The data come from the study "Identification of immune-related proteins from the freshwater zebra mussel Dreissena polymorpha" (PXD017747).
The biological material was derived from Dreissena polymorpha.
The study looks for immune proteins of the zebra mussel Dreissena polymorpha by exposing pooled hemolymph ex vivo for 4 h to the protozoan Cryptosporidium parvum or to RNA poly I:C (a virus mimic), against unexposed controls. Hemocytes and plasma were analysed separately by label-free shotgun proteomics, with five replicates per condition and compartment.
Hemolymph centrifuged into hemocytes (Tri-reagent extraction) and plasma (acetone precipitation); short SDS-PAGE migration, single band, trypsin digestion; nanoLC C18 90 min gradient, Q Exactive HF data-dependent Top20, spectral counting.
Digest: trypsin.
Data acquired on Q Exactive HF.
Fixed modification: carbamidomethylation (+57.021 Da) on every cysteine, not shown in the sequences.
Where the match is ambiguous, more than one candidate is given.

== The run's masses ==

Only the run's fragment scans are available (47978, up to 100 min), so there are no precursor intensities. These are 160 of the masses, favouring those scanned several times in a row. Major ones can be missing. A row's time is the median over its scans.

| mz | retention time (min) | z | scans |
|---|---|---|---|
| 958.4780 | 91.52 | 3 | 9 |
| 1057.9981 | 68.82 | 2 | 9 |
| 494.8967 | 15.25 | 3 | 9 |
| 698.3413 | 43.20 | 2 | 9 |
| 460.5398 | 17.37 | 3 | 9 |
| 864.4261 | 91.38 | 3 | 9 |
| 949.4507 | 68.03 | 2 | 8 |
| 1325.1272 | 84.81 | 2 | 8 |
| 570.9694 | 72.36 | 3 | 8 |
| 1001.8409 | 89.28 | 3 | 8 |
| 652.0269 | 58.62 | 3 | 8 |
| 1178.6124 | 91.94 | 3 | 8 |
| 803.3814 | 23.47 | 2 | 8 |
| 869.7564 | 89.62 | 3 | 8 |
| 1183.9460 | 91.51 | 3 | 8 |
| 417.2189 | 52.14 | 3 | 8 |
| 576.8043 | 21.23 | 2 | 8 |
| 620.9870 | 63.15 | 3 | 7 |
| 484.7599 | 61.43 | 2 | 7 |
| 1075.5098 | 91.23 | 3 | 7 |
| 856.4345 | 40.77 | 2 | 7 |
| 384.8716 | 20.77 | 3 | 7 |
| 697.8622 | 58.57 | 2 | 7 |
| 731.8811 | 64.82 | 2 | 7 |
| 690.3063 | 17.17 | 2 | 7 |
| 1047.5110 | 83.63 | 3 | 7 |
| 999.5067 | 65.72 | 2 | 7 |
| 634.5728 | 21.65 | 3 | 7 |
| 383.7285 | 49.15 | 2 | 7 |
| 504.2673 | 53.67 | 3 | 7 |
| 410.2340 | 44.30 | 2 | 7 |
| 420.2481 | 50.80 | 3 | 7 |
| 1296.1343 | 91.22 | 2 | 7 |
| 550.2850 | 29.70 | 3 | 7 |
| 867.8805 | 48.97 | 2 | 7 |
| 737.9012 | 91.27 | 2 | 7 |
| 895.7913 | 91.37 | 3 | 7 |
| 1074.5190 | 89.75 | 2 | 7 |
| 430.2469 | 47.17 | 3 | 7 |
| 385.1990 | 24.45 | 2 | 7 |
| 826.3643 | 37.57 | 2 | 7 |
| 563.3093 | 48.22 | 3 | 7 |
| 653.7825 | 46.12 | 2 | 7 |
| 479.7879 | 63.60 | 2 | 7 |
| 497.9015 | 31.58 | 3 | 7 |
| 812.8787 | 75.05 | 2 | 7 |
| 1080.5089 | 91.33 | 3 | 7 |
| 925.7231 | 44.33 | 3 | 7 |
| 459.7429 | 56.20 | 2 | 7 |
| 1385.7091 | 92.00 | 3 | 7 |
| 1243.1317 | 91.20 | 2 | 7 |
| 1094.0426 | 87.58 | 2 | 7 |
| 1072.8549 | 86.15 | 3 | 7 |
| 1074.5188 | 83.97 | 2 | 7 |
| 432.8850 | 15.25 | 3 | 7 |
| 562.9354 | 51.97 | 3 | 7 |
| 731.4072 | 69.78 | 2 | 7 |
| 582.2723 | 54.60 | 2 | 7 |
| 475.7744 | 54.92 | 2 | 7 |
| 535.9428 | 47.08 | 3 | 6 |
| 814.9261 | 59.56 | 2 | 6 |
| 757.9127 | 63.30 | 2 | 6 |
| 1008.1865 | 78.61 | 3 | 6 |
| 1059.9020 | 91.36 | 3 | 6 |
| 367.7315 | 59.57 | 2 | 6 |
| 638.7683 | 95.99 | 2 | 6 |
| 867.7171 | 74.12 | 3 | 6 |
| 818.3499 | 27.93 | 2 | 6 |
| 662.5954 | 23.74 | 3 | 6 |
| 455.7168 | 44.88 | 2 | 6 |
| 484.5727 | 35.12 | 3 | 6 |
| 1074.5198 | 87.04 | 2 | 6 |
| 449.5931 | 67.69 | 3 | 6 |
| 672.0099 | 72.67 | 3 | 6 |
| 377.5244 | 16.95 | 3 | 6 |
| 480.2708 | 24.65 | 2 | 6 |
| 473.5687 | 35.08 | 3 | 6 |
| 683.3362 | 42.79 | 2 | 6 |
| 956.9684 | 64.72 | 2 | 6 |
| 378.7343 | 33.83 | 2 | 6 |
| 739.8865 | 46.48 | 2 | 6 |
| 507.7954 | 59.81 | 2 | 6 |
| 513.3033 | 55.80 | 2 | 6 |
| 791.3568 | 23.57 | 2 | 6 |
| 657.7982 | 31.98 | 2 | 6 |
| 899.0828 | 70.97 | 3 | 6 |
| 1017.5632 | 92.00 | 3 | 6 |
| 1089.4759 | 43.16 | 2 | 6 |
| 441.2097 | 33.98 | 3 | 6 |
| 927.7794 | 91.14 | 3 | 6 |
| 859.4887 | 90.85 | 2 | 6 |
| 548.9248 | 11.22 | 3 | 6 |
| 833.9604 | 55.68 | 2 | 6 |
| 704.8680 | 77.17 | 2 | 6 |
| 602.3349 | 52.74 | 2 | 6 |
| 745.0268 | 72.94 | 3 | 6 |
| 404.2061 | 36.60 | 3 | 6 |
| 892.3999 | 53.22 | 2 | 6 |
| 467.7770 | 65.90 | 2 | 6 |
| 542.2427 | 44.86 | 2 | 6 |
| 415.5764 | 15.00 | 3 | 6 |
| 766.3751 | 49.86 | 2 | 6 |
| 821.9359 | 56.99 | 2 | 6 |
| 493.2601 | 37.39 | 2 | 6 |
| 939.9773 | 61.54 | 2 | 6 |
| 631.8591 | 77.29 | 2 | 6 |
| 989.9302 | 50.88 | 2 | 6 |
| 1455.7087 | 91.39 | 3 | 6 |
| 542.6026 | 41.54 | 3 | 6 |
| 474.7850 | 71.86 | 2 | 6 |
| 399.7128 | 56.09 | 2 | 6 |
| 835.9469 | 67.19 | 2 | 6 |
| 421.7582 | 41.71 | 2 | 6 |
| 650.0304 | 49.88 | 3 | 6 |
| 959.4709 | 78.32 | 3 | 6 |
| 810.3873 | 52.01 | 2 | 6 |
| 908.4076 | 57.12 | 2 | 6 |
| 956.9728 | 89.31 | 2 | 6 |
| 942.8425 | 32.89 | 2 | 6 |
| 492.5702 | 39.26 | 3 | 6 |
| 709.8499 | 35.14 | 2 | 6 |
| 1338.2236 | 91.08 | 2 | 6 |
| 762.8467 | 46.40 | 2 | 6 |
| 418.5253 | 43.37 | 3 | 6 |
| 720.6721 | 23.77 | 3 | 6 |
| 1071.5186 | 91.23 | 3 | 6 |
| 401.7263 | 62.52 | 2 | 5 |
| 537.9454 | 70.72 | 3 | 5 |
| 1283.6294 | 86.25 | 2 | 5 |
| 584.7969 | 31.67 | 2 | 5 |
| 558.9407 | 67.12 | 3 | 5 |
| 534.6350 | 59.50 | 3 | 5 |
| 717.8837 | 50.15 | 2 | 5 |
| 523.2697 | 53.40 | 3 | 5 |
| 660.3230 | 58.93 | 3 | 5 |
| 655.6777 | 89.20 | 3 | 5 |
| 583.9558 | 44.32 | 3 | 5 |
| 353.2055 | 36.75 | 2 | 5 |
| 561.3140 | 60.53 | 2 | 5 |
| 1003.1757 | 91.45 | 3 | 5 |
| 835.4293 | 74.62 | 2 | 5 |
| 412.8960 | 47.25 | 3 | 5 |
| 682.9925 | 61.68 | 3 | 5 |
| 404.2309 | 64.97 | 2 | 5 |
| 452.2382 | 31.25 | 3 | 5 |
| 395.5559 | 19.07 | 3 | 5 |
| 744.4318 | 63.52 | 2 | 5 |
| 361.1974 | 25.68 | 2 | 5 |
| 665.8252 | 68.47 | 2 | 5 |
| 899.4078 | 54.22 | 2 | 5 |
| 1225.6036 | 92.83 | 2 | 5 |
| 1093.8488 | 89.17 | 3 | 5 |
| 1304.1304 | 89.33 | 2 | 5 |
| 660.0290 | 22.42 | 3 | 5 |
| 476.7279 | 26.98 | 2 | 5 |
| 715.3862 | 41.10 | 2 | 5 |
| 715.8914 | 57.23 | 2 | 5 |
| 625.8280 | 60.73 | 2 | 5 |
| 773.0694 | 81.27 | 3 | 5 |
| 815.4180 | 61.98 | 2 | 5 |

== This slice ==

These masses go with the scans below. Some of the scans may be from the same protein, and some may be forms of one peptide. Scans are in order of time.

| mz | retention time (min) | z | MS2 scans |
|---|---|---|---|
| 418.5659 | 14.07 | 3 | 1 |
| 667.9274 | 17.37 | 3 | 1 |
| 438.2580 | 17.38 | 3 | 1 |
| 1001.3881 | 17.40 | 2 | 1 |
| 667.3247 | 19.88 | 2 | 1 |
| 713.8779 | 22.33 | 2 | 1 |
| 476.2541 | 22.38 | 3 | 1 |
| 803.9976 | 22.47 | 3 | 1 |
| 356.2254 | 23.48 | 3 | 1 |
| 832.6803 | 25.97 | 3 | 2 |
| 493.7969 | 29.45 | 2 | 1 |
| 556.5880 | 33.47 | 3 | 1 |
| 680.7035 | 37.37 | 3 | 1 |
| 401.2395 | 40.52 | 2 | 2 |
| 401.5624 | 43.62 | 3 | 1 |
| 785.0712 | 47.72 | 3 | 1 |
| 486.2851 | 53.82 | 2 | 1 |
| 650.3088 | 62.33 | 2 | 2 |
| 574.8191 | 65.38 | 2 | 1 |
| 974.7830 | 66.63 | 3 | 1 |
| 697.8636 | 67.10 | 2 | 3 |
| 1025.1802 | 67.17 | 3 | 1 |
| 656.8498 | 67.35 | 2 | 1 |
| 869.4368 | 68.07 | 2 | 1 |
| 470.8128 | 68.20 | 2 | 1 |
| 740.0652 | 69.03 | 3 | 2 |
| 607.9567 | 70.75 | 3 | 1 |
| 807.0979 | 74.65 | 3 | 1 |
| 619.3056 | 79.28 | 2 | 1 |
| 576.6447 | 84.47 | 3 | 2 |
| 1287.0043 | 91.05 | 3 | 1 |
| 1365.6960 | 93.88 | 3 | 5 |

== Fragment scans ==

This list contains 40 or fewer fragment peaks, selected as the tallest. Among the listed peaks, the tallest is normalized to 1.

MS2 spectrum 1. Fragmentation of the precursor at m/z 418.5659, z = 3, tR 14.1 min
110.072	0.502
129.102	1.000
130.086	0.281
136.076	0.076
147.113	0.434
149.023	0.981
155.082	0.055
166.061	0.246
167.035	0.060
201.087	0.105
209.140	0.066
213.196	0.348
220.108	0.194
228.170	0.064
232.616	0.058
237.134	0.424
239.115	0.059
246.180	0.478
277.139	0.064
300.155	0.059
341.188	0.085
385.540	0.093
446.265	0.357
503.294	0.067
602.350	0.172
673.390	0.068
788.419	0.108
Marked peaks:
| m/z | ion |
|---|---|
| 147.11 | y1 +K |
| 246.18 | y2 +V |
| 446.27 | y4 +AE |
| 602.35 | y6 +GV |
| 673.39 | y7 +A |
| 788.42 | y8 +D |
| 385.54 | y11^3 +HTK |
| 237.13 | b2 +VH |
| 129.10 | y1-H2O |
| 130.09 | y1-NH3 |
| 228.17 | y2-H2O |
| 209.14 | a2 |
| 201.09 | int AE |
| 239.12 | int HT |
| 300.16 | int VAE |
| 110.07 | imm. H |
First choice: VHTKDAGVAEVK [near certain, 99%]

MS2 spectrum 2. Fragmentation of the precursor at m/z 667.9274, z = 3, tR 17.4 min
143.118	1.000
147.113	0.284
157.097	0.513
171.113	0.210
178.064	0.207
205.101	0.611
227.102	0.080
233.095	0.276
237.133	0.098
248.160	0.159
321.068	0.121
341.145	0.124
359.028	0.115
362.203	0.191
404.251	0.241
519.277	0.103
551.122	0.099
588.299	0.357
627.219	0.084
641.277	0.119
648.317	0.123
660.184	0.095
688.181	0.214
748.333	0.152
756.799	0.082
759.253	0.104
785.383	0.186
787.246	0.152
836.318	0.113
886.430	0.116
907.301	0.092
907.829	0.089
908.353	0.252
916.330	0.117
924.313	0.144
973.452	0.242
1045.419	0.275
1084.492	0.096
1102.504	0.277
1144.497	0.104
Marked peaks:
| m/z | ion |
|---|---|
| 147.11 | y1 +K |
| 248.16 | y2 +T |
| 362.20 | y3 +N |
| 588.30 | y5 +PE |
| 748.33 | y6 +C |
| 908.35 | y7 +C |
| 1045.42 | y8 +H |
| 1144.50 | y9 +V |
| 641.28 | y10^2 +H |
| 836.32 | y13^2 +CDD |
| 916.33 | y14^2 +C |
| 171.11 | b2 +AV |
| 907.83 | y14-NH3^2 |
| 143.12 | a2 |
| 227.10 | int PE |
| 237.13 | int HV |
| 321.07 | int CC |
| 341.15 | int PEN |
| 551.12 | int CCDD |
First choice: AVCCDDHVHCCPENTK [near certain, 99%]
Apparently also in the isolation window: TMESTHEDSGIK, 2+, precursor 667.80. Ions: b2 233.10, y4 404.25, y5 519.28, y6 648.32, y7 785.38, y8 886.43, y9 973.45, y10 1102.50

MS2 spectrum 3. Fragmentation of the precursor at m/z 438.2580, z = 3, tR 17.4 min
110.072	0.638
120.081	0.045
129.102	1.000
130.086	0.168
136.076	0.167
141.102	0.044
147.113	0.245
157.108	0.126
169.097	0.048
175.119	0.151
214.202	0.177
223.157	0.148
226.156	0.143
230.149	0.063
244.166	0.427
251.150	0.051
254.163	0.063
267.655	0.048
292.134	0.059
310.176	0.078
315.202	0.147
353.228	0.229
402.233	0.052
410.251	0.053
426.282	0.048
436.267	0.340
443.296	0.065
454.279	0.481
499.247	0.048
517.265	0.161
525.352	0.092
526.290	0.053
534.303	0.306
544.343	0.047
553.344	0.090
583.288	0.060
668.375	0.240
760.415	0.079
Marked peaks:
| m/z | ion |
|---|---|
| 147.11 | y1 +K |
| 244.17 | y2 +P |
| 315.20 | y3 +A |
| 443.30 | y4 +K |
| 544.34 | y5 +T |
| 760.42 | y7 +DT |
| 254.16 | b2 +RP |
| 353.23 | b3 +V |
| 454.28 | b4 +T |
| 553.34 | b5 +V |
| 668.38 | b6 +D |
| 129.10 | y1-H2O |
| 130.09 | y1-NH3 |
| 226.16 | y2-H2O |
| 436.27 | b4-H2O |
| 526.29 | b10-H2O^2 |
| 426.28 | a4 |
| 525.35 | a5 |
| 141.10 | int AP-CO |
| 169.10 | int AP |
| 230.15 | int TK |
| 402.23 | int TTKA |
First choice: RPVTVDTTKAPK [near certain, 99%]

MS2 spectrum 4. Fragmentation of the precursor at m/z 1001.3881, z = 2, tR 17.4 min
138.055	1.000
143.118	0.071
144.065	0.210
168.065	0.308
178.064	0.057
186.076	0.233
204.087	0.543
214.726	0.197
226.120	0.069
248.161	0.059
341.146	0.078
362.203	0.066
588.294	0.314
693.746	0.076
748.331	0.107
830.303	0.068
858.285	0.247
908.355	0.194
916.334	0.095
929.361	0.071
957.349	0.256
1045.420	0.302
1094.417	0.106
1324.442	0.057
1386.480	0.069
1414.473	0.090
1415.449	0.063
The same neutral mass as scan 2, at another charge and at about the same time. Recurring here: scan 2's y2, y3, y5, y6, y7, y8 and y14^2.
Marked peaks:
| m/z | ion |
|---|---|
| 248.16 | y2 +TK |
| 362.20 | y3 +N |
| 588.29 | y5 +PE |
| 748.33 | y6 +C |
| 908.36 | y7 +C |
| 1045.42 | y8 +H |
| 916.33 | y14^2 |
| 858.29 | b7 |
| 957.35 | b8 +V |
| 1094.42 | b9 +H |
| 1414.47 | b11 +CC |
| 143.12 | a2 |
| 929.36 | a8 |
| 1386.48 | a11 |
| 341.15 | int PEN |
First choice: AVCCDDHVHCCPENTK [near certain, 99%]

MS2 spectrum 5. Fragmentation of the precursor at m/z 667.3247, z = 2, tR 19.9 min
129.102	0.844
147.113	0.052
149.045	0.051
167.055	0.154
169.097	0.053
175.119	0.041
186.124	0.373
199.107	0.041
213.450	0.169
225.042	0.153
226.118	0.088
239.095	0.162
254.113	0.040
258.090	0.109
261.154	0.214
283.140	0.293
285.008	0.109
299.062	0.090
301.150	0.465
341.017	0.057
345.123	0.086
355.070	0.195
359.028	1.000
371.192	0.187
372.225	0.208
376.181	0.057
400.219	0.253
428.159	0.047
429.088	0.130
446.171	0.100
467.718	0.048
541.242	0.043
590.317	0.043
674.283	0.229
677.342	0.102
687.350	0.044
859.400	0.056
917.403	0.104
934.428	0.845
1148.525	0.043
Marked peaks:
| m/z | ion |
|---|---|
| 147.11 | y1 +K |
| 261.15 | y2 +N |
| 376.18 | y3 +D |
| 590.32 | y5 +TI |
| 677.34 | y6 +S |
| 934.43 | y8 +PC |
| 467.72 | y8^2 |
| 1148.53 | y10 +DV |
| 186.12 | b2 +GK |
| 301.15 | b3 +D |
| 400.22 | b4 +V |
| 129.10 | y1-H2O |
| 917.40 | y8-NH3 |
| 169.10 | b2-NH3 |
| 283.14 | b3-H2O |
| 372.23 | a4 |
| 345.12 | int PCS |
| 446.17 | int PCST |
| 674.28 | int PCSTID |
First choice: GKDVPCSTIDNK [near certain, 99%]

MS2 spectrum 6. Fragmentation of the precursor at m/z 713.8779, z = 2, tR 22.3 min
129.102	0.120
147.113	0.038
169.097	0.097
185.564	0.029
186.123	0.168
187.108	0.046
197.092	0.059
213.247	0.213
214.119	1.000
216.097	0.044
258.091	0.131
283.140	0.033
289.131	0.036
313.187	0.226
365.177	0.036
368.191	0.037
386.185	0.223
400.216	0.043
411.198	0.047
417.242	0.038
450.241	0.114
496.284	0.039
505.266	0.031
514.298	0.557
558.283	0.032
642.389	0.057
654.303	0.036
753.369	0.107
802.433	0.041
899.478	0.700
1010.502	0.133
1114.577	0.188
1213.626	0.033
Marked peaks:
| m/z | ion |
|---|---|
| 147.11 | y1 +K |
| 417.24 | y4 +GNV |
| 514.30 | y5 +P |
| 642.39 | y6 +K |
| 802.43 | y7 +C |
| 899.48 | y8 +P |
| 450.24 | y8^2 |
| 1114.58 | y10 +SQ |
| 1213.63 | y11 +V |
| 214.12 | b2 +VN |
| 313.19 | b3 +V |
| 400.22 | b4 +S |
| 1010.50 | b9 |
| 129.10 | y1-H2O |
| 197.09 | b2-NH3 |
| 186.12 | a2 |
| 169.10 | int VS-H2O |
| 187.11 | int VS |
| 216.10 | int SQ |
| 258.09 | int PC |
| 289.13 | int CK |
| 368.19 | int PGNV |
| 386.19 | int PCK |
| 654.30 | int PCKPGN |
First choice: VNVSQPCKPGNVK [near certain, 99%]

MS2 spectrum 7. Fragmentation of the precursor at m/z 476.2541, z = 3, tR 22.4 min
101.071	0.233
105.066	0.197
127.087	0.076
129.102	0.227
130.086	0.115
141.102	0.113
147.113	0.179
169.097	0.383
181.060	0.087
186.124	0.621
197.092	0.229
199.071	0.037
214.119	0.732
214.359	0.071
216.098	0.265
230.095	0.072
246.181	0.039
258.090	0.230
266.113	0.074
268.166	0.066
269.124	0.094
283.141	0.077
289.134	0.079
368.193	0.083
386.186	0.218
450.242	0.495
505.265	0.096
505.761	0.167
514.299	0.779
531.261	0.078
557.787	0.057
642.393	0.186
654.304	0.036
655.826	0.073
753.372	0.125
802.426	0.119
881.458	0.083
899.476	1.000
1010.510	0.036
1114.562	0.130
Same neutral mass as scan 6, at another charge and at about the same time. Recurring here: scan 6's b9, y1, y5, y6, y7, y8, y8^2 and y10.
Marked peaks:
| m/z | ion |
|---|---|
| 147.11 | y1 +K |
| 246.18 | y2 +V |
| 514.30 | y5 +PGN |
| 642.39 | y6 +K |
| 802.43 | y7 +C |
| 899.48 | y8 +P |
| 450.24 | y8^2 |
| 1114.56 | y10 +SQ |
| 557.79 | y10^2 |
| 214.12 | b2 +VN |
| 1010.51 | b9 |
| 505.76 | b9^2 |
| 129.10 | y1-H2O |
| 130.09 | y1-NH3 |
| 655.83 | y12-NH3^2 |
| 197.09 | b2-NH3 |
| 186.12 | a2 |
| 216.10 | int SQ |
| 230.10 | int PC-CO |
| 258.09 | int PC |
| 269.12 | int PGN |
| 289.13 | int CK |
| 368.19 | int PGNV |
| 386.19 | int PCK |
| 654.30 | int PCKPGN |
| 101.07 | imm. Q |
First choice: VNVSQPCKPGNVK [near certain, 99%]

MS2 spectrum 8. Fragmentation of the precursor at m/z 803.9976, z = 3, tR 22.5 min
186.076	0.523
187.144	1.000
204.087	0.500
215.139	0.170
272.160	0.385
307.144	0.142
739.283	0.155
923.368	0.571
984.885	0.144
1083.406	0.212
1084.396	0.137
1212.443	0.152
Marked peaks:
| m/z | ion |
|---|---|
| 307.14 | y2 +CK |
| 739.28 | y6 |
| 923.37 | y8 +PS |
| 1083.41 | y9 +C |
| 1212.44 | y10 +E |
| 984.89 | y16^2 |
| 215.14 | b2 +TL |
| 272.16 | b3 +G |
| 187.14 | a2 |
First choice: TLGAVKCDESHECPSGNTCCK [very likely, 90%]

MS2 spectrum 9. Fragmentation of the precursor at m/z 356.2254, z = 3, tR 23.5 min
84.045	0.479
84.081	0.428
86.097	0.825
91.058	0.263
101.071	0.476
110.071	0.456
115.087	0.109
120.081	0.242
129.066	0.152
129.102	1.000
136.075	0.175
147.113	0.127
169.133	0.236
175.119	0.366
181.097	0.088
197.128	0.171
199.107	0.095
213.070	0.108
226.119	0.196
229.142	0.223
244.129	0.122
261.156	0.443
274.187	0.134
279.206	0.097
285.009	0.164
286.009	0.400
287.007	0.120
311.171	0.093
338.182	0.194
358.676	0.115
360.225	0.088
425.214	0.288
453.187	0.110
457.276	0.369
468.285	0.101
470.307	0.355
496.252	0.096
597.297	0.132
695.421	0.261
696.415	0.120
Marked peaks:
| m/z | ion |
|---|---|
| 147.11 | y1 +K |
| 261.16 | y2 +N |
| 360.23 | y3 +V |
| 457.28 | y4 +P |
| 229.14 | y4^2 |
| 129.10 | y1-H2O |
| 244.13 | y2-NH3 |
| 311.17 | int PVN |
| 84.08 | imm. K-NH3 |
| 86.10 | imm. L/I |
First choice: VKPTIAPVNK [very likely, 90%]

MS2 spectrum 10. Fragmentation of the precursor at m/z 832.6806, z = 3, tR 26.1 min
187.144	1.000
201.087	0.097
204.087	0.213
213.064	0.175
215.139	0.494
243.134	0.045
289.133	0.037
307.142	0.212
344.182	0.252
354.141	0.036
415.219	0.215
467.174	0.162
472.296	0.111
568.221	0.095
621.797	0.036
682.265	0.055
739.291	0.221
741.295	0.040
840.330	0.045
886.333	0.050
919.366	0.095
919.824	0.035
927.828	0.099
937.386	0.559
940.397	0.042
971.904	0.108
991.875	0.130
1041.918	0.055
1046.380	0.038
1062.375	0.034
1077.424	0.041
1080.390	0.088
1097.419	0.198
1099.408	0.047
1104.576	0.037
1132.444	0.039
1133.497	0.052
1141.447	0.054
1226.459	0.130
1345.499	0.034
Marked peaks:
| m/z | ion |
|---|---|
| 307.14 | y2 +CK |
| 467.17 | y3 +C |
| 568.22 | y4 +T |
| 682.27 | y5 +N |
| 739.29 | y6 +G |
| 840.33 | y7 +T |
| 937.39 | y8 +P |
| 1097.42 | y9 +C |
| 1226.46 | y10 +E |
| 927.83 | y15^2 |
| 991.88 | y16^2 +K |
| 1141.45 | y19^2 +EAV |
| 215.14 | b2 +TL |
| 344.18 | b3 +E |
| 415.22 | b4 +A |
| 289.13 | y2-H2O |
| 1080.39 | y9-NH3 |
| 1345.50 | y11-H2O |
| 1132.44 | y19-H2O^2 |
| 187.14 | a2 |
| 201.09 | int EA |
| 243.13 | int LE |
| 354.14 | int ESH |
First choice: TLEAVKCDESHECPTGNTCCK [near certain, 99%]

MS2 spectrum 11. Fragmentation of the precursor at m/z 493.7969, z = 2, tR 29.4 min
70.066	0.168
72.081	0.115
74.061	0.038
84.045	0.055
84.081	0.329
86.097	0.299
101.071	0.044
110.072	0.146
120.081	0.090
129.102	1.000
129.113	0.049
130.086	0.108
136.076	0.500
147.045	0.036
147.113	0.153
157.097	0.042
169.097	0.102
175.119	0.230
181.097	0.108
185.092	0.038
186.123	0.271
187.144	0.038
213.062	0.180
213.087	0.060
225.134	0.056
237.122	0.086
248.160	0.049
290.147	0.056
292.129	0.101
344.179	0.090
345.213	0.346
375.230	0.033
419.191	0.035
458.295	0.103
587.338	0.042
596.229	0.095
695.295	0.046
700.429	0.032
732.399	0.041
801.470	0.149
Marked peaks:
| m/z | ion |
|---|---|
| 147.11 | y1 +K |
| 248.16 | y2 +T |
| 345.21 | y3 +P |
| 458.30 | y4 +L |
| 587.34 | y5 +E |
| 700.43 | y6 +I |
| 801.47 | y7 +T |
| 186.12 | b2 +GK |
| 129.10 | y1-H2O |
| 130.09 | y1-NH3 |
| 169.10 | b2-NH3 |
| 344.18 | int TIE |
| 70.07 | imm. P |
| 74.06 | imm. T |
| 84.05 | imm. E-H2O |
| 84.08 | imm. K-NH3 |
| 86.10 | imm. L/I |
First choice: GKTIELPTK [near certain, 99%]

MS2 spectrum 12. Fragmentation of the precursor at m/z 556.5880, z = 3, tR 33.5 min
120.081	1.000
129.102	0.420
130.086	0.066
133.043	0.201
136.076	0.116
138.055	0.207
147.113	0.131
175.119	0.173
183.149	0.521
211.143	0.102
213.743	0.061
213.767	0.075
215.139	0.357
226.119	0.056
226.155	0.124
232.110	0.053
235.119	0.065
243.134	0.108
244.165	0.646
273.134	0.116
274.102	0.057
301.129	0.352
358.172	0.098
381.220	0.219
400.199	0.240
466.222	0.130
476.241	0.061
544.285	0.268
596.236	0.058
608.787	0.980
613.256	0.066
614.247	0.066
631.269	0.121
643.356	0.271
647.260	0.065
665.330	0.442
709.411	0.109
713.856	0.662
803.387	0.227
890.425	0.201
Marked peaks:
| m/z | ion |
|---|---|
| 147.11 | y1 +K |
| 244.17 | y2 +P |
| 381.22 | y3 +H |
| 544.29 | y4 +Y |
| 643.36 | y5 +V |
| 803.39 | y6 +C |
| 890.43 | y7 +S |
| 358.17 | b3 +DNK |
| 631.27 | b6 +DGT |
| 129.10 | y1-H2O |
| 130.09 | y1-NH3 |
| 226.16 | y2-H2O |
| 613.26 | b6-H2O |
| 614.25 | b6-NH3 |
| 274.10 | int DGT |
| 400.20 | int VYH |
| 120.08 | imm. F |
| 133.04 | imm. C(cam) |
| 136.08 | imm. Y |
First choice: DNKDGTFSCVYHPK [near certain, 99%]

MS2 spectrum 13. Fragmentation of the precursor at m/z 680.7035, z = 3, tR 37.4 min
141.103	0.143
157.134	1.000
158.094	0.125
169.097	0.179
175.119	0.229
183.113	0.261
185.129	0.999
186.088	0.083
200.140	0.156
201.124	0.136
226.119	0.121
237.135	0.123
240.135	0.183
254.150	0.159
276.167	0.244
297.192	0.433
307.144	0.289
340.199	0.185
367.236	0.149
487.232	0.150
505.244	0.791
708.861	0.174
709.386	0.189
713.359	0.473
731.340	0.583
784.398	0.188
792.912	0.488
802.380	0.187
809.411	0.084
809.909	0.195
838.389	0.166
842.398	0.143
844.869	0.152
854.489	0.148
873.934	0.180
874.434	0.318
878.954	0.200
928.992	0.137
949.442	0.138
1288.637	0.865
Marked peaks:
| m/z | ion |
|---|---|
| 307.14 | y2 +CK |
| 505.24 | y4 +PT |
| 731.34 | y6 +PE |
| 802.38 | y7 +A |
| 949.44 | y8 +F |
| 1288.64 | y11 +PNK |
| 708.86 | y12^2 +K |
| 792.91 | y14^2 +PA |
| 878.95 | y16^2 +TA |
| 185.13 | b2 +AL |
| 487.23 | y4-H2O |
| 784.40 | y14-NH3^2 |
| 367.24 | b4-H2O |
| 157.13 | a2 |
| 141.10 | int AP-CO |
| 169.10 | int AP |
| 183.11 | int VT-H2O |
| 200.14 | int AK |
| 201.12 | int VT |
| 240.14 | int APA |
| 297.19 | int PAK |
| 340.20 | int KPN |
First choice: ALVTAPAKPNKFAPEPTCK [near certain, 99%]

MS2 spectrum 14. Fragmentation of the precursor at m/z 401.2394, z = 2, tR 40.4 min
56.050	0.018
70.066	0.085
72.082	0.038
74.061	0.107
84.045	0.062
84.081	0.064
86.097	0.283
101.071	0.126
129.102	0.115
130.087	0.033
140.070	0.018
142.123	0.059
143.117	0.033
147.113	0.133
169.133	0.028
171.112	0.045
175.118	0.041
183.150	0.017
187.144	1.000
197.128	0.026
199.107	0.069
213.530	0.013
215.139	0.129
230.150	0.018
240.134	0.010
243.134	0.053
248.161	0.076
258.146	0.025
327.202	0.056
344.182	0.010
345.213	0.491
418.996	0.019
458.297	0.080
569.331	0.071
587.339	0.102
Compared with scan 11, the neutral mass is about 185.12 Da lighter. Recurring here: scan 11's y1, y2, y3, y4 and y5.
Marked peaks:
| m/z | ion |
|---|---|
| 147.11 | y1 +K |
| 248.16 | y2 +T |
| 345.21 | y3 +P |
| 458.30 | y4 +L |
| 587.34 | y5 +E |
| 215.14 | b2 +TI |
| 344.18 | b3 +E |
| 129.10 | y1-H2O |
| 130.09 | y1-NH3 |
| 230.15 | y2-H2O |
| 327.20 | y3-H2O |
| 569.33 | y5-H2O |
| 197.13 | b2-H2O |
| 74.06 | a1 |
| 187.14 | a2 |
| 171.11 | int PT-CO |
| 199.11 | int PT |
| 243.13 | int IE |
| 70.07 | imm. P |
| 84.05 | imm. E-H2O |
| 84.08 | imm. K-NH3 |
| 86.10 | imm. L/I |
First choice: TIELPTK [near certain, 99%]

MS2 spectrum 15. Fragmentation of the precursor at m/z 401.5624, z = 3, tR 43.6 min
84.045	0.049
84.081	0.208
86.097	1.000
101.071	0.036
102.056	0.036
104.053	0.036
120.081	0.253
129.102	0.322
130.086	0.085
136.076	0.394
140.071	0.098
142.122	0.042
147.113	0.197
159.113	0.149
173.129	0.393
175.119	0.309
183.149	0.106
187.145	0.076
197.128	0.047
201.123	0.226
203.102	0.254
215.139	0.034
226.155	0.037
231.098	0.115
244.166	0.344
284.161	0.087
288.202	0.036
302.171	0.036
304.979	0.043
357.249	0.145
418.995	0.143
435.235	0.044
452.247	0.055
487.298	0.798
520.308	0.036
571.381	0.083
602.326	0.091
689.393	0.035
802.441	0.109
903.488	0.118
Marked peaks:
| m/z | ion |
|---|---|
| 175.12 | y1 +R |
| 487.30 | y4 +PSK |
| 602.33 | y5 +D |
| 802.44 | y7 +SL |
| 903.49 | y8 +T |
| 452.25 | y8^2 |
| 159.11 | a2 |
| 284.16 | int SLT-H2O |
| 302.17 | int SLT |
| 84.08 | imm. K-NH3 |
| 86.10 | imm. L/I |
First choice: VSLTSLDPSKR [near certain, 99%]

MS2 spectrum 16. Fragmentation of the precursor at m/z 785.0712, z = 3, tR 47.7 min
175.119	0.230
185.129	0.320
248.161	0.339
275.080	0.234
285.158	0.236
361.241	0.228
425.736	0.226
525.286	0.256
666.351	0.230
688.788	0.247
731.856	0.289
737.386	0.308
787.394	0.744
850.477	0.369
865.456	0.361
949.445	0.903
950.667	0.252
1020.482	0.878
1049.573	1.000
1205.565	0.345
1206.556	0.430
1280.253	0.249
Marked peaks:
| m/z | ion |
|---|---|
| 248.16 | y2 +TK |
| 361.24 | y3 +I |
| 949.45 | y8 |
| 1020.48 | y9 +A |
| 1205.57 | y11 +NA |
| 185.13 | b2 +LA |
| 737.39 | b7 |
| 850.48 | b8 +L |
| 425.74 | b8^2 |
| 1049.57 | b10 +QA |
| 525.29 | b10^2 |
| 275.08 | int NC |
| 285.16 | int AVN |
First choice: LASTVHQLQAVNAANCENAITK [very likely, 90%]

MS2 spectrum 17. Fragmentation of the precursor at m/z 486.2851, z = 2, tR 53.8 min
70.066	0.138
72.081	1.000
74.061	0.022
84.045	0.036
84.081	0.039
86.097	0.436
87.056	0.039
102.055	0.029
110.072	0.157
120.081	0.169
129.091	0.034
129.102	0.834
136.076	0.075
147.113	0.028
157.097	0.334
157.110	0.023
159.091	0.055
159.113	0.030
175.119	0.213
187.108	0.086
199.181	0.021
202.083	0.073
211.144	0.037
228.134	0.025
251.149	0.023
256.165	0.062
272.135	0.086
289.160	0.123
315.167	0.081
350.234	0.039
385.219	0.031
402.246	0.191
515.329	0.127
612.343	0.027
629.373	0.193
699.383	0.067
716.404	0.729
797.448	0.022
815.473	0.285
Marked peaks:
| m/z | ion |
|---|---|
| 175.12 | y1 +R |
| 289.16 | y2 +N |
| 402.25 | y3 +L |
| 515.33 | y4 +L |
| 629.37 | y5 +N |
| 716.40 | y6 +S |
| 815.47 | y7 +V |
| 157.10 | b2 +GV |
| 256.17 | b3 +V |
| 797.45 | b8 |
| 157.11 | y1-H2O |
| 272.14 | y2-NH3 |
| 385.22 | y3-NH3 |
| 612.34 | y5-NH3 |
| 699.38 | y6-NH3 |
| 129.10 | a2 |
| 159.11 | int VS-CO |
| 187.11 | int VS |
| 202.08 | int SN |
| 228.13 | int NL |
| 315.17 | int SNL |
| 72.08 | imm. V |
| 86.10 | imm. L/I |
| 87.06 | imm. N |
First choice: GVVSNLLNR [near certain, 99%]

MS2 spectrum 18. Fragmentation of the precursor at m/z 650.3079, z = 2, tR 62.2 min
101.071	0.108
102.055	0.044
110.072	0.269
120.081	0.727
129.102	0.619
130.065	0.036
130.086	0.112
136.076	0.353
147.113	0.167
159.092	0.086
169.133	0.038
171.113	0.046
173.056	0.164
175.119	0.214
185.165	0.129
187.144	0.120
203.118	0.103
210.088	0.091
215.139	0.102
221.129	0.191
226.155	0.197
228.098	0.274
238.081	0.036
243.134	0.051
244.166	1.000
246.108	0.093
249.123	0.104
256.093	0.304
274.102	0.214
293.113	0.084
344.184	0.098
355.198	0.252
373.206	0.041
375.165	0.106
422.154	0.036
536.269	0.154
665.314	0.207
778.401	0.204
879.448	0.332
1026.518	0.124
Marked peaks:
| m/z | ion |
|---|---|
| 147.11 | y1 +K |
| 244.17 | y2 +P |
| 373.21 | y3 +E |
| 536.27 | y4 +Y |
| 665.31 | y5 +E |
| 778.40 | y6 +I |
| 879.45 | y7 +T |
| 1026.52 | y8 +F |
| 173.06 | b2 +DG |
| 274.10 | b3 +T |
| 129.10 | y1-H2O |
| 130.09 | y1-NH3 |
| 226.16 | y2-H2O |
| 355.20 | y3-H2O |
| 256.09 | b3-H2O |
| 246.11 | a3 |
| 187.14 | int TI-CO |
| 215.14 | int TI |
| 221.13 | int TF-CO |
| 243.13 | int IE |
| 249.12 | int TF |
| 293.11 | int EY |
| 344.18 | int TIE |
| 422.15 | int EYE |
| 102.06 | imm. E |
| 120.08 | imm. F |
| 136.08 | imm. Y |
First choice: DGTFTIEYEPK [near certain, 99%]

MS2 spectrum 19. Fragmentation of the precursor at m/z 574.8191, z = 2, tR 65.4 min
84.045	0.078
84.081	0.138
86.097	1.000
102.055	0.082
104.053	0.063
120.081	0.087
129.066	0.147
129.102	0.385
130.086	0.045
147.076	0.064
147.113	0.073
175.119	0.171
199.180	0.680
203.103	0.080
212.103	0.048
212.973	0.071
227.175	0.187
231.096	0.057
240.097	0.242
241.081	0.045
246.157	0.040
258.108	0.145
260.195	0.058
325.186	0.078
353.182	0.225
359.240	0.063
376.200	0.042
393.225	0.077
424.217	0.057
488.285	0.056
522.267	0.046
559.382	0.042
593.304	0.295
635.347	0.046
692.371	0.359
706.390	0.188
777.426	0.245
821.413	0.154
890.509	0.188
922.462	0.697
Marked peaks:
| m/z | ion |
|---|---|
| 175.12 | y1 +R |
| 246.16 | y2 +A |
| 359.24 | y3 +L |
| 488.29 | y4 +E |
| 635.35 | y5 +F |
| 692.37 | y6 +G |
| 821.41 | y7 +E |
| 922.46 | y8 +T |
| 227.18 | b2 +LI |
| 199.18 | a2 |
| 203.10 | int TE-CO |
| 231.10 | int TE |
| 84.05 | imm. E-H2O |
| 86.10 | imm. L/I |
| 102.06 | imm. E |
| 120.08 | imm. F |
First choice: LITEGFELAR [near certain, 99%]

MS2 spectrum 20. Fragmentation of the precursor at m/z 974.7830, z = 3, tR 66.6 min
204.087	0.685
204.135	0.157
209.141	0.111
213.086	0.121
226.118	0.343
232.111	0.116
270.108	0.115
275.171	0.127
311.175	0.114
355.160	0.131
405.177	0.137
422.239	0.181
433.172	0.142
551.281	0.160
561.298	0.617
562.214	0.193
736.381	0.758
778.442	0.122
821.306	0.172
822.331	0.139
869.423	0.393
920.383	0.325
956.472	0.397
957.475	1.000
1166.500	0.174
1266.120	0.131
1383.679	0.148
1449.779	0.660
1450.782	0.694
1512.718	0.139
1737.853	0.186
Marked peaks:
| m/z | ion |
|---|---|
| 204.14 | y2 +GK |
| 275.17 | y3 +A |
| 422.24 | y4 +F |
| 551.28 | y5 +E |
| 778.44 | y7 +KV |
| 1383.68 | y13 |
| 1512.72 | y14 +E |
| 1737.85 | y16 +PQ |
| 869.42 | y16^2 |
| 821.31 | b7 |
| 920.38 | b8 +V |
| 1166.50 | b10-H2O |
| 270.11 | int PDG |
| 355.16 | int PQE |
| 405.18 | int EFAG |
| 433.17 | int PDGY |
| 562.21 | int PDGYE |
First choice: VPDGYECVYTPQEGGDNYVKVEFAGK isolated at M+1 [very likely, 90%]

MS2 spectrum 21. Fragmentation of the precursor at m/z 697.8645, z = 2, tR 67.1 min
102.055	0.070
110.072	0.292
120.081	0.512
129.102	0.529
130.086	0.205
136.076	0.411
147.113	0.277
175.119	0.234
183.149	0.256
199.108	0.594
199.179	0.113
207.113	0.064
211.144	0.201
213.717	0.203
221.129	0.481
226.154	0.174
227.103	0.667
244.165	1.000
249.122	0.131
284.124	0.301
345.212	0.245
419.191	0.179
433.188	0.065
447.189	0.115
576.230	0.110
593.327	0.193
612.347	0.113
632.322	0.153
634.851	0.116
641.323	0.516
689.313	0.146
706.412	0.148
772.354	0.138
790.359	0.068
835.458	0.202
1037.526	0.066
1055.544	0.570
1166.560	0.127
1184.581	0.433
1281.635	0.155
Marked peaks:
| m/z | ion |
|---|---|
| 147.11 | y1 +K |
| 244.17 | y2 +P |
| 345.21 | y3 +T |
| 593.33 | y5 +TF |
| 706.41 | y6 +L |
| 835.46 | y7 +E |
| 1055.54 | y9 +GY |
| 1184.58 | y10 +E |
| 1281.64 | y11 +P |
| 641.32 | y11^2 |
| 211.14 | b2 +IP |
| 689.31 | b6 |
| 129.10 | y1-H2O |
| 130.09 | y1-NH3 |
| 226.15 | y2-H2O |
| 1037.53 | y9-H2O |
| 632.32 | y11-H2O^2 |
| 183.15 | a2 |
| 199.11 | int TP |
| 221.13 | int TF-CO |
| 227.10 | int PE |
| 249.12 | int TF |
| 284.12 | int PEG |
| 447.19 | int PEGY |
| 576.23 | int PEGYE |
| 102.06 | imm. E |
| 120.08 | imm. F |
| 136.08 | imm. Y |
First choice: IPEGYELTFTPK [near certain, 99%]

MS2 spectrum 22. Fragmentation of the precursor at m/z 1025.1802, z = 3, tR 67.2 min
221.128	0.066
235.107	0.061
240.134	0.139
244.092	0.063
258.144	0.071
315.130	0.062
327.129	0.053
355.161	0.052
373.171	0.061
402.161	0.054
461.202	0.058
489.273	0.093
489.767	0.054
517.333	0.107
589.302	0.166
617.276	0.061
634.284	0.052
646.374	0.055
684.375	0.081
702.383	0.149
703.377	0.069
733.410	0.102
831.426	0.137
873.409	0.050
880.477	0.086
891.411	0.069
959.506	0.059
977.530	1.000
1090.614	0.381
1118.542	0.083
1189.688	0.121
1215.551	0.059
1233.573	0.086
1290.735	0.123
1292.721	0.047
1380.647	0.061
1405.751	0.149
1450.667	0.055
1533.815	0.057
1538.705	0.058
Marked peaks: no assignments
First choice: unidentified

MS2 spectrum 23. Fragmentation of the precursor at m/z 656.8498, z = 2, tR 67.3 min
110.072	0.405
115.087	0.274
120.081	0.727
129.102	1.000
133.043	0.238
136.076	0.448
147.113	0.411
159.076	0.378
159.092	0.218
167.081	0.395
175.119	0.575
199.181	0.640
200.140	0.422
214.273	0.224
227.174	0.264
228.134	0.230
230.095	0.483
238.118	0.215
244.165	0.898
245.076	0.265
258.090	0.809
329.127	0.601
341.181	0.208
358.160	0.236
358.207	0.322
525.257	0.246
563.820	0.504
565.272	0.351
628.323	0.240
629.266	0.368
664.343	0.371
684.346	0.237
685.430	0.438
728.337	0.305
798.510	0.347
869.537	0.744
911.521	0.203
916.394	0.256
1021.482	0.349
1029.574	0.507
Marked peaks:
| m/z | ion |
|---|---|
| 147.11 | y1 +K |
| 244.17 | y2 +P |
| 358.21 | y3 +N |
| 685.43 | y6 +TIL |
| 798.51 | y7 +I |
| 869.54 | y8 +A |
| 1029.57 | y9 +C |
| 563.82 | y10^2 +P |
| 129.10 | y1-H2O |
| 341.18 | y3-NH3 |
| 159.08 | a2 |
| 329.13 | int APC |
| 133.04 | imm. C(cam) |
First choice: DAPCAITILNPK [near certain, 99%]

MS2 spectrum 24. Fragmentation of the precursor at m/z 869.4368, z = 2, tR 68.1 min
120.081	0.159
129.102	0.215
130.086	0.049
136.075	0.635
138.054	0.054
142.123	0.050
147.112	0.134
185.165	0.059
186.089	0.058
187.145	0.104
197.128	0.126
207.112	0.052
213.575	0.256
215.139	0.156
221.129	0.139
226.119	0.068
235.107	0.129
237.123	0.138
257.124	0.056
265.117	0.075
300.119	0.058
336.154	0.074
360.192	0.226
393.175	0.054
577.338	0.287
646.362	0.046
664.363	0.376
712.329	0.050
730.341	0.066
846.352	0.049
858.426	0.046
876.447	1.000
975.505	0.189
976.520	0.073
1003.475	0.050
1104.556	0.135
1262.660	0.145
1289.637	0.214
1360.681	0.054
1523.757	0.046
Marked peaks:
| m/z | ion |
|---|---|
| 147.11 | y1 +K |
| 577.34 | y5 |
| 664.36 | y6 +S |
| 876.45 | y8 +PD |
| 975.51 | y9 +V |
| 1104.56 | y10 +E |
| 1289.64 | y12 +GQ |
| 1360.68 | y13 +A |
| 1523.76 | y14 +Y |
| 215.14 | b2 +IT |
| 129.10 | y1-H2O |
| 130.09 | y1-NH3 |
| 646.36 | y6-H2O |
| 858.43 | y8-H2O |
| 197.13 | b2-H2O |
| 360.19 | b3-H2O |
| 187.15 | a2 |
| 186.09 | int GQ |
| 207.11 | int YA-CO |
| 235.11 | int YA |
| 237.12 | int TY-CO |
| 257.12 | int AGQ |
| 265.12 | int TY |
| 300.12 | int PDS |
| 336.15 | int TYA |
| 393.18 | int TYAG |
| 120.08 | imm. F |
| 136.08 | imm. Y |
First choice: ITYAGQEVPDSPFSVK [near certain, 99%]

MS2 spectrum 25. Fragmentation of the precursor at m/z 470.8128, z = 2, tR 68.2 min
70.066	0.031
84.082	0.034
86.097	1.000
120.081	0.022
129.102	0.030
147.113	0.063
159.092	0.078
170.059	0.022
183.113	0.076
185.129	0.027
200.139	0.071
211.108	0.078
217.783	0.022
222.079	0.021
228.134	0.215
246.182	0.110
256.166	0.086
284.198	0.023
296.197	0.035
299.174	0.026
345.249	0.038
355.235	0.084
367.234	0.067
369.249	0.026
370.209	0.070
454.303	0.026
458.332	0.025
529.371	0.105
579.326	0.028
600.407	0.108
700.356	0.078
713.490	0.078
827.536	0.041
Marked peaks:
| m/z | ion |
|---|---|
| 147.11 | y1 +K |
| 246.18 | y2 +V |
| 345.25 | y3 +V |
| 458.33 | y4 +I |
| 529.37 | y5 +A |
| 600.41 | y6 +A |
| 713.49 | y7 +L |
| 827.54 | y8 +N |
| 228.13 | b2 +IN |
| 129.10 | y1-H2O |
| 211.11 | b2-NH3 |
| 200.14 | a2 |
| 185.13 | int LA |
| 256.17 | int LAA |
| 284.20 | int AIV |
| 299.17 | int NLA |
| 355.24 | int AAIV |
| 369.25 | int LAAI |
| 370.21 | int NLAA |
| 84.08 | imm. K-NH3 |
| 86.10 | imm. L/I |
First choice: INLAAIVVK [near certain, 99%]

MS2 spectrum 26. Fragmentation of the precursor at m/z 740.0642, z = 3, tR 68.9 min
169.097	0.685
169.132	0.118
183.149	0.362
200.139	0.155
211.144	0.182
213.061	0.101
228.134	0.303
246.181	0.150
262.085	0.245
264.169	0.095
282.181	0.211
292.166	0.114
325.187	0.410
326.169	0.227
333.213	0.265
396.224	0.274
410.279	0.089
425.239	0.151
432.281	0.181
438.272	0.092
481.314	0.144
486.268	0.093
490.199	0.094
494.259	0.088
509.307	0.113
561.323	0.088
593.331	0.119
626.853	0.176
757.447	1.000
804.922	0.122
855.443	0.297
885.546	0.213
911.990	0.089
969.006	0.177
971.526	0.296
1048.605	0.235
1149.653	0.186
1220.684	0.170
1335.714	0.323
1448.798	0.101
Marked peaks:
| m/z | ion |
|---|---|
| 246.18 | y2 +VK |
| 333.21 | y3 +S |
| 432.28 | y4 +V |
| 561.32 | y5 +E |
| 757.45 | y7 +PV |
| 885.55 | y8 +K |
| 1048.61 | y9 +Y |
| 1149.65 | y10 +T |
| 1220.68 | y11 +A |
| 1335.71 | y12 +D |
| 1448.80 | y13 +I |
| 804.92 | y14^2 +C |
| 855.44 | y15^2 +T |
| 911.99 | y16^2 +I |
| 969.01 | y17^2 +N |
| 169.10 | b2 +AP |
| 282.18 | b3 +L |
| 396.22 | b4 +N |
| 509.31 | b5 +I |
| 264.17 | b3-H2O |
| 593.33 | b6-NH3 |
| 481.31 | a5 |
| 183.15 | int PL-CO |
| 200.14 | int LN-CO |
| 211.14 | int PL |
| 228.13 | int LN |
| 262.09 | int TC |
| 292.17 | int YK |
| 325.19 | int PLN |
| 326.17 | int PVE |
| 425.24 | int PVEV |
| 438.27 | int PLNI |
| 490.20 | int TCID |
First choice: APLNITCIDATYKPVEVSVK [near certain, 99%]

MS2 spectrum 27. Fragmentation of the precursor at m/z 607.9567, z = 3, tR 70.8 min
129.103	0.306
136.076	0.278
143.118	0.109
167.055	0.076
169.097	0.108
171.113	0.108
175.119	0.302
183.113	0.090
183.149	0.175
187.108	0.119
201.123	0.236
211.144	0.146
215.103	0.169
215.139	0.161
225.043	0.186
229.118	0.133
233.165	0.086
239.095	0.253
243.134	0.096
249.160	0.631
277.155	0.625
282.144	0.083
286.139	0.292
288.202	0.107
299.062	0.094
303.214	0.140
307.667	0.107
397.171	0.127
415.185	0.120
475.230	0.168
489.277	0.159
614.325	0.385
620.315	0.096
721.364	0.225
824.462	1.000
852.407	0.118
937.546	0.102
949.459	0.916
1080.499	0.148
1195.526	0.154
Marked peaks:
| m/z | ion |
|---|---|
| 175.12 | y1 +R |
| 303.21 | y2 +K |
| 489.28 | y4 +GE |
| 620.32 | y5 +M |
| 721.36 | y6 +T |
| 852.41 | y7 +M |
| 949.46 | y8 +P |
| 475.23 | y8^2 |
| 1080.50 | y9 +M |
| 1195.53 | y10 +D |
| 215.10 | b2 +VD |
| 187.11 | a2 |
| 286.14 | int GLD |
| 415.19 | int DIEG |
First choice: VDIEGLDMPMTMGEKR [near certain, 99%]

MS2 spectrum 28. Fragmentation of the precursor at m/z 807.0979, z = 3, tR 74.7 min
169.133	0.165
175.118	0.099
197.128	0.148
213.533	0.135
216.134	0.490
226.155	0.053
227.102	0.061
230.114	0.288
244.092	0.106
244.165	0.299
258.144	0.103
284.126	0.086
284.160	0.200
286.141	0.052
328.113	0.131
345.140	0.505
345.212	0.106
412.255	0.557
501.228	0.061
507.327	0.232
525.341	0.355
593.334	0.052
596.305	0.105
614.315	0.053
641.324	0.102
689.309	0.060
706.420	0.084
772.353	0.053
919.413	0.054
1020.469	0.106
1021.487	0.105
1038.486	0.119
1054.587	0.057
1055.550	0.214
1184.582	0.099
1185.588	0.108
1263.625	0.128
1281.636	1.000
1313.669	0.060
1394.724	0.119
Compared with scan 21, this peptide measures about 1024.56 Da heavier. Shared peaks include that scan's y2, y3, y5, y6, y9, y10, y11 and y11^2.
Marked peaks:
| m/z | ion |
|---|---|
| 244.17 | y2 +PK |
| 345.21 | y3 +T |
| 593.33 | y5 +TF |
| 706.42 | y6 +L |
| 1055.55 | y9 +GYE |
| 1184.58 | y10 +E |
| 1281.64 | y11 +P |
| 641.32 | y11^2 |
| 1394.72 | y12 +I |
| 258.14 | b3 +GVT |
| 501.23 | b5 +QD |
| 614.32 | b6 +I |
| 226.16 | y2-H2O |
| 1263.63 | y11-H2O |
| 596.31 | b6-H2O |
| 284.13 | int PEG |
| 284.16 | int PVS |
| 345.14 | int TQD |
| 412.26 | int PVSK |
| 525.34 | int PVSKI |
| 689.31 | int PEGYEL |
| 1185.59 | y10 isotope |
First choice: GVTQDIPVSKIPEGYELTFTPK [near certain, 99%]

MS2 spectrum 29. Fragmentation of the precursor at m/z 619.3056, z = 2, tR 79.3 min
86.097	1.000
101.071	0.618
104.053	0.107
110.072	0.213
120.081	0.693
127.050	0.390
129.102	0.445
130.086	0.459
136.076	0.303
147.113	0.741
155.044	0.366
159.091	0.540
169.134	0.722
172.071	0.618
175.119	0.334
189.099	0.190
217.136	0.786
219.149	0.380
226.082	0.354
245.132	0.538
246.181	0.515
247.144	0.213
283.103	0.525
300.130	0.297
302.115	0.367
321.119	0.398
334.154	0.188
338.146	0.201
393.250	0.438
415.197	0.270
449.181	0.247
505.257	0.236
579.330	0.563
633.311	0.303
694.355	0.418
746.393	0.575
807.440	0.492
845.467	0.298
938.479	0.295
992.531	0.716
Marked peaks:
| m/z | ion |
|---|---|
| 147.11 | y1 +K |
| 246.18 | y2 +V |
| 393.25 | y3 +F |
| 579.33 | y4 +W |
| 694.36 | y5 +D |
| 807.44 | y6 +L |
| 938.48 | y7 +M |
| 172.07 | b2 +GN |
| 300.13 | b3 +Q |
| 129.10 | y1-H2O |
| 130.09 | y1-NH3 |
| 155.04 | b2-NH3 |
| 283.10 | b3-NH3 |
| 219.15 | int FV-CO |
| 247.14 | int FV |
| 302.12 | int DW |
| 334.15 | int WF |
| 415.20 | int LDW |
| 449.18 | int DWF |
| 86.10 | imm. L/I |
| 101.07 | imm. Q |
| 104.05 | imm. M |
| 120.08 | imm. F |
| 159.09 | imm. W |
First choice: GNQMLDWFVK [near certain, 99%]
Apparently also in the isolation window: IMFVLQIGCR, 2+, precursor 618.83. Ions: y1 175.12, b2 245.13, y4 505.26, y5 633.31, y6 746.39, y7 845.47, y8 992.53

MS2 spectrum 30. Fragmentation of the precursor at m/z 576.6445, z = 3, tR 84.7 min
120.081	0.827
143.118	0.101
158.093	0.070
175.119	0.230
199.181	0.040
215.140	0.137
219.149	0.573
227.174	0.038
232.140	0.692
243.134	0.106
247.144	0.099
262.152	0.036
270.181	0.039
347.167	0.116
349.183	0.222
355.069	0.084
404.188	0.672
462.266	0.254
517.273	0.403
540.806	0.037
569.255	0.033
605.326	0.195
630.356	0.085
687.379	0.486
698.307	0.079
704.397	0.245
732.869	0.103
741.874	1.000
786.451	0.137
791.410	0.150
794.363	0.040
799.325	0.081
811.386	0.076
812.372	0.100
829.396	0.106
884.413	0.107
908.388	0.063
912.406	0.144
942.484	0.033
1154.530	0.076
Marked peaks: no assignments
First choice: no confident match

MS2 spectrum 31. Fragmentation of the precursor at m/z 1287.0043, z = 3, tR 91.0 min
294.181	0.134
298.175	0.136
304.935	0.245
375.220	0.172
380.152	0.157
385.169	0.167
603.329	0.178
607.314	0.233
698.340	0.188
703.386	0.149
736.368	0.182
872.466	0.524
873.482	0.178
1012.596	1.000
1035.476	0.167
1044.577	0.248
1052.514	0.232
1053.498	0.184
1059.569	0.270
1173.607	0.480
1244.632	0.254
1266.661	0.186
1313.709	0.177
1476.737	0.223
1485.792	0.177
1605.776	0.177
Marked peaks: no assignments
First choice: unidentified

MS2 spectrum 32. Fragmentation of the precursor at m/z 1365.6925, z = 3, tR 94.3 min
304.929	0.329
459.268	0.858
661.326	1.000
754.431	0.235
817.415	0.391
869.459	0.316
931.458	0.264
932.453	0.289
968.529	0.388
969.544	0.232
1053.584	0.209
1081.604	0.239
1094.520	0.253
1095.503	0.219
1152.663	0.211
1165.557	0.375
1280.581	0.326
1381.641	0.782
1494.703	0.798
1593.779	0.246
Marked peaks: no assignments
First choice: unassigned

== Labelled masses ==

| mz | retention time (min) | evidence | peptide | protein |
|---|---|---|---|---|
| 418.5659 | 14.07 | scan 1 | VHTKDAGVAEVK | Uncharacterized protein (A0A9D4JN80) |
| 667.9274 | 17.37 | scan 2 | AVCCDDHVHCCPENTK | Granulins domain-containing protein (A0A9D4C4F7) |
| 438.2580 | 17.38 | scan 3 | RPVTVDTTKAPK | Uncharacterized protein (A0A9D4JN80) |
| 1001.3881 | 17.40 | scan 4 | AVCCDDHVHCCPENTK | Granulins domain-containing protein (A0A9D4C4F7) |
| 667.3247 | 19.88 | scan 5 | GKDVPCSTIDNK | Uncharacterized protein (A0A9D4JN80) |
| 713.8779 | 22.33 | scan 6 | VNVSQPCKPGNVK | Uncharacterized protein (A0A9D4JN80) |
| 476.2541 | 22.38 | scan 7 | VNVSQPCKPGNVK | Uncharacterized protein (A0A9D4JN80) |
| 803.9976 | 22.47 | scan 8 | TLGAVKCDESHECPSGNTCCK | Granulins domain-containing protein (A0A9D4C4F7) |
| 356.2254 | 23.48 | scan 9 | VKPTIAPVNK | Uncharacterized protein (A0A9D4JN80) |
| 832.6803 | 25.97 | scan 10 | TLEAVKCDESHECPTGNTCCK | Granulins domain-containing protein (A0A9D4C4F7) |
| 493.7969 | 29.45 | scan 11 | GKTIELPTK | Uncharacterized protein (A0A9D4JN80) |
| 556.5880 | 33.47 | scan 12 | DNKDGTFSCVYHPK | Uncharacterized protein (A0A9D4JN80) |
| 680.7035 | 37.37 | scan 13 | ALVTAPAKPNKFAPEPTCK | Uncharacterized protein (A0A9D4JN80) |
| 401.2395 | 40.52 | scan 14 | TIELPTK | Uncharacterized protein (A0A9D4JN80) |
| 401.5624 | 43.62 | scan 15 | VSLTSLDPSKR | Coronin (A0A9D4CR63) |
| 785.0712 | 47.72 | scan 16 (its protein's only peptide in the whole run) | LASTVHQLQAVNAANCENAITK | Fibrinogen C-terminal domain-containing protein (A0A9D4CRE8) (rests on one peptide) |
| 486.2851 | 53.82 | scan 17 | GVVSNLLNR | Granulins domain-containing protein (A0A9D4C4F7) |
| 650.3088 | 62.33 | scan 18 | DGTFTIEYEPK | Uncharacterized protein (A0A9D4JN80) |
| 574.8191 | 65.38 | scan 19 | LITEGFELAR | T-complex protein 1 subunit zeta (A0A9D4N4L4) |
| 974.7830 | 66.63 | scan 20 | VPDGYECVYTPQEGGDNYVKVEFAGK isolated at M+1 | Uncharacterized protein (A0A9D4JN80) |
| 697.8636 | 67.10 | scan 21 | IPEGYELTFTPK | Uncharacterized protein (A0A9D4JN80) |
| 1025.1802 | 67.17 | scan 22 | unlabelled | - |
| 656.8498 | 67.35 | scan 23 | DAPCAITILNPK | Uncharacterized protein (A0A9D4JN80) |
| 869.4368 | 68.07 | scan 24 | ITYAGQEVPDSPFSVK | Uncharacterized protein (A0A9D4JN80) |
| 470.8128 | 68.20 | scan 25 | INLAAIVVK | Uncharacterized protein (A0A9D4JN80) |
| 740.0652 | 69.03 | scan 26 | APLNITCIDATYKPVEVSVK | Uncharacterized protein (A0A9D4JN80) |
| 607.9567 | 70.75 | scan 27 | VDIEGLDMPMTMGEKR | Uncharacterized protein (A0A9D4JN80) |
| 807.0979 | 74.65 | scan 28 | GVTQDIPVSKIPEGYELTFTPK | Uncharacterized protein (A0A9D4JN80) |
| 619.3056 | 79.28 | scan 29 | GNQMLDWFVK | Granulins domain-containing protein (A0A9D4C4F7) |
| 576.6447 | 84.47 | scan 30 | unlabelled | - |
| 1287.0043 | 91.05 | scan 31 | unlabelled | - |
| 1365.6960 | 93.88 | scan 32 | unlabelled | - |

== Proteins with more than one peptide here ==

- Scans 1, 3, 5, 6, 7, 9, 11, 12, 13, 14, 18, 20, 21, 23, 24, 25, 26, 27 and 28: 18 peptides of Uncharacterized protein (DPMN_118122, A0A9D4JN80). These scans cover residues 203-212, 279-290, 480-513, 536-548, 587-609, 870-881, 931-939, 1075-1086, 1194-1215, 1224-1239, 1341-1356, 1360-1378, 1871-1896 and 2051-2059 of its 3838 residues.
- Scans 2, 4, 8, 10, 17 and 29: 5 peptides of Granulins domain-containing protein (DPMN_059675, A0A9D4C4F7). These scans cover residues 177-192, 365-385, 499-508, 957-977 and 2090-2098 of its 2107 residues.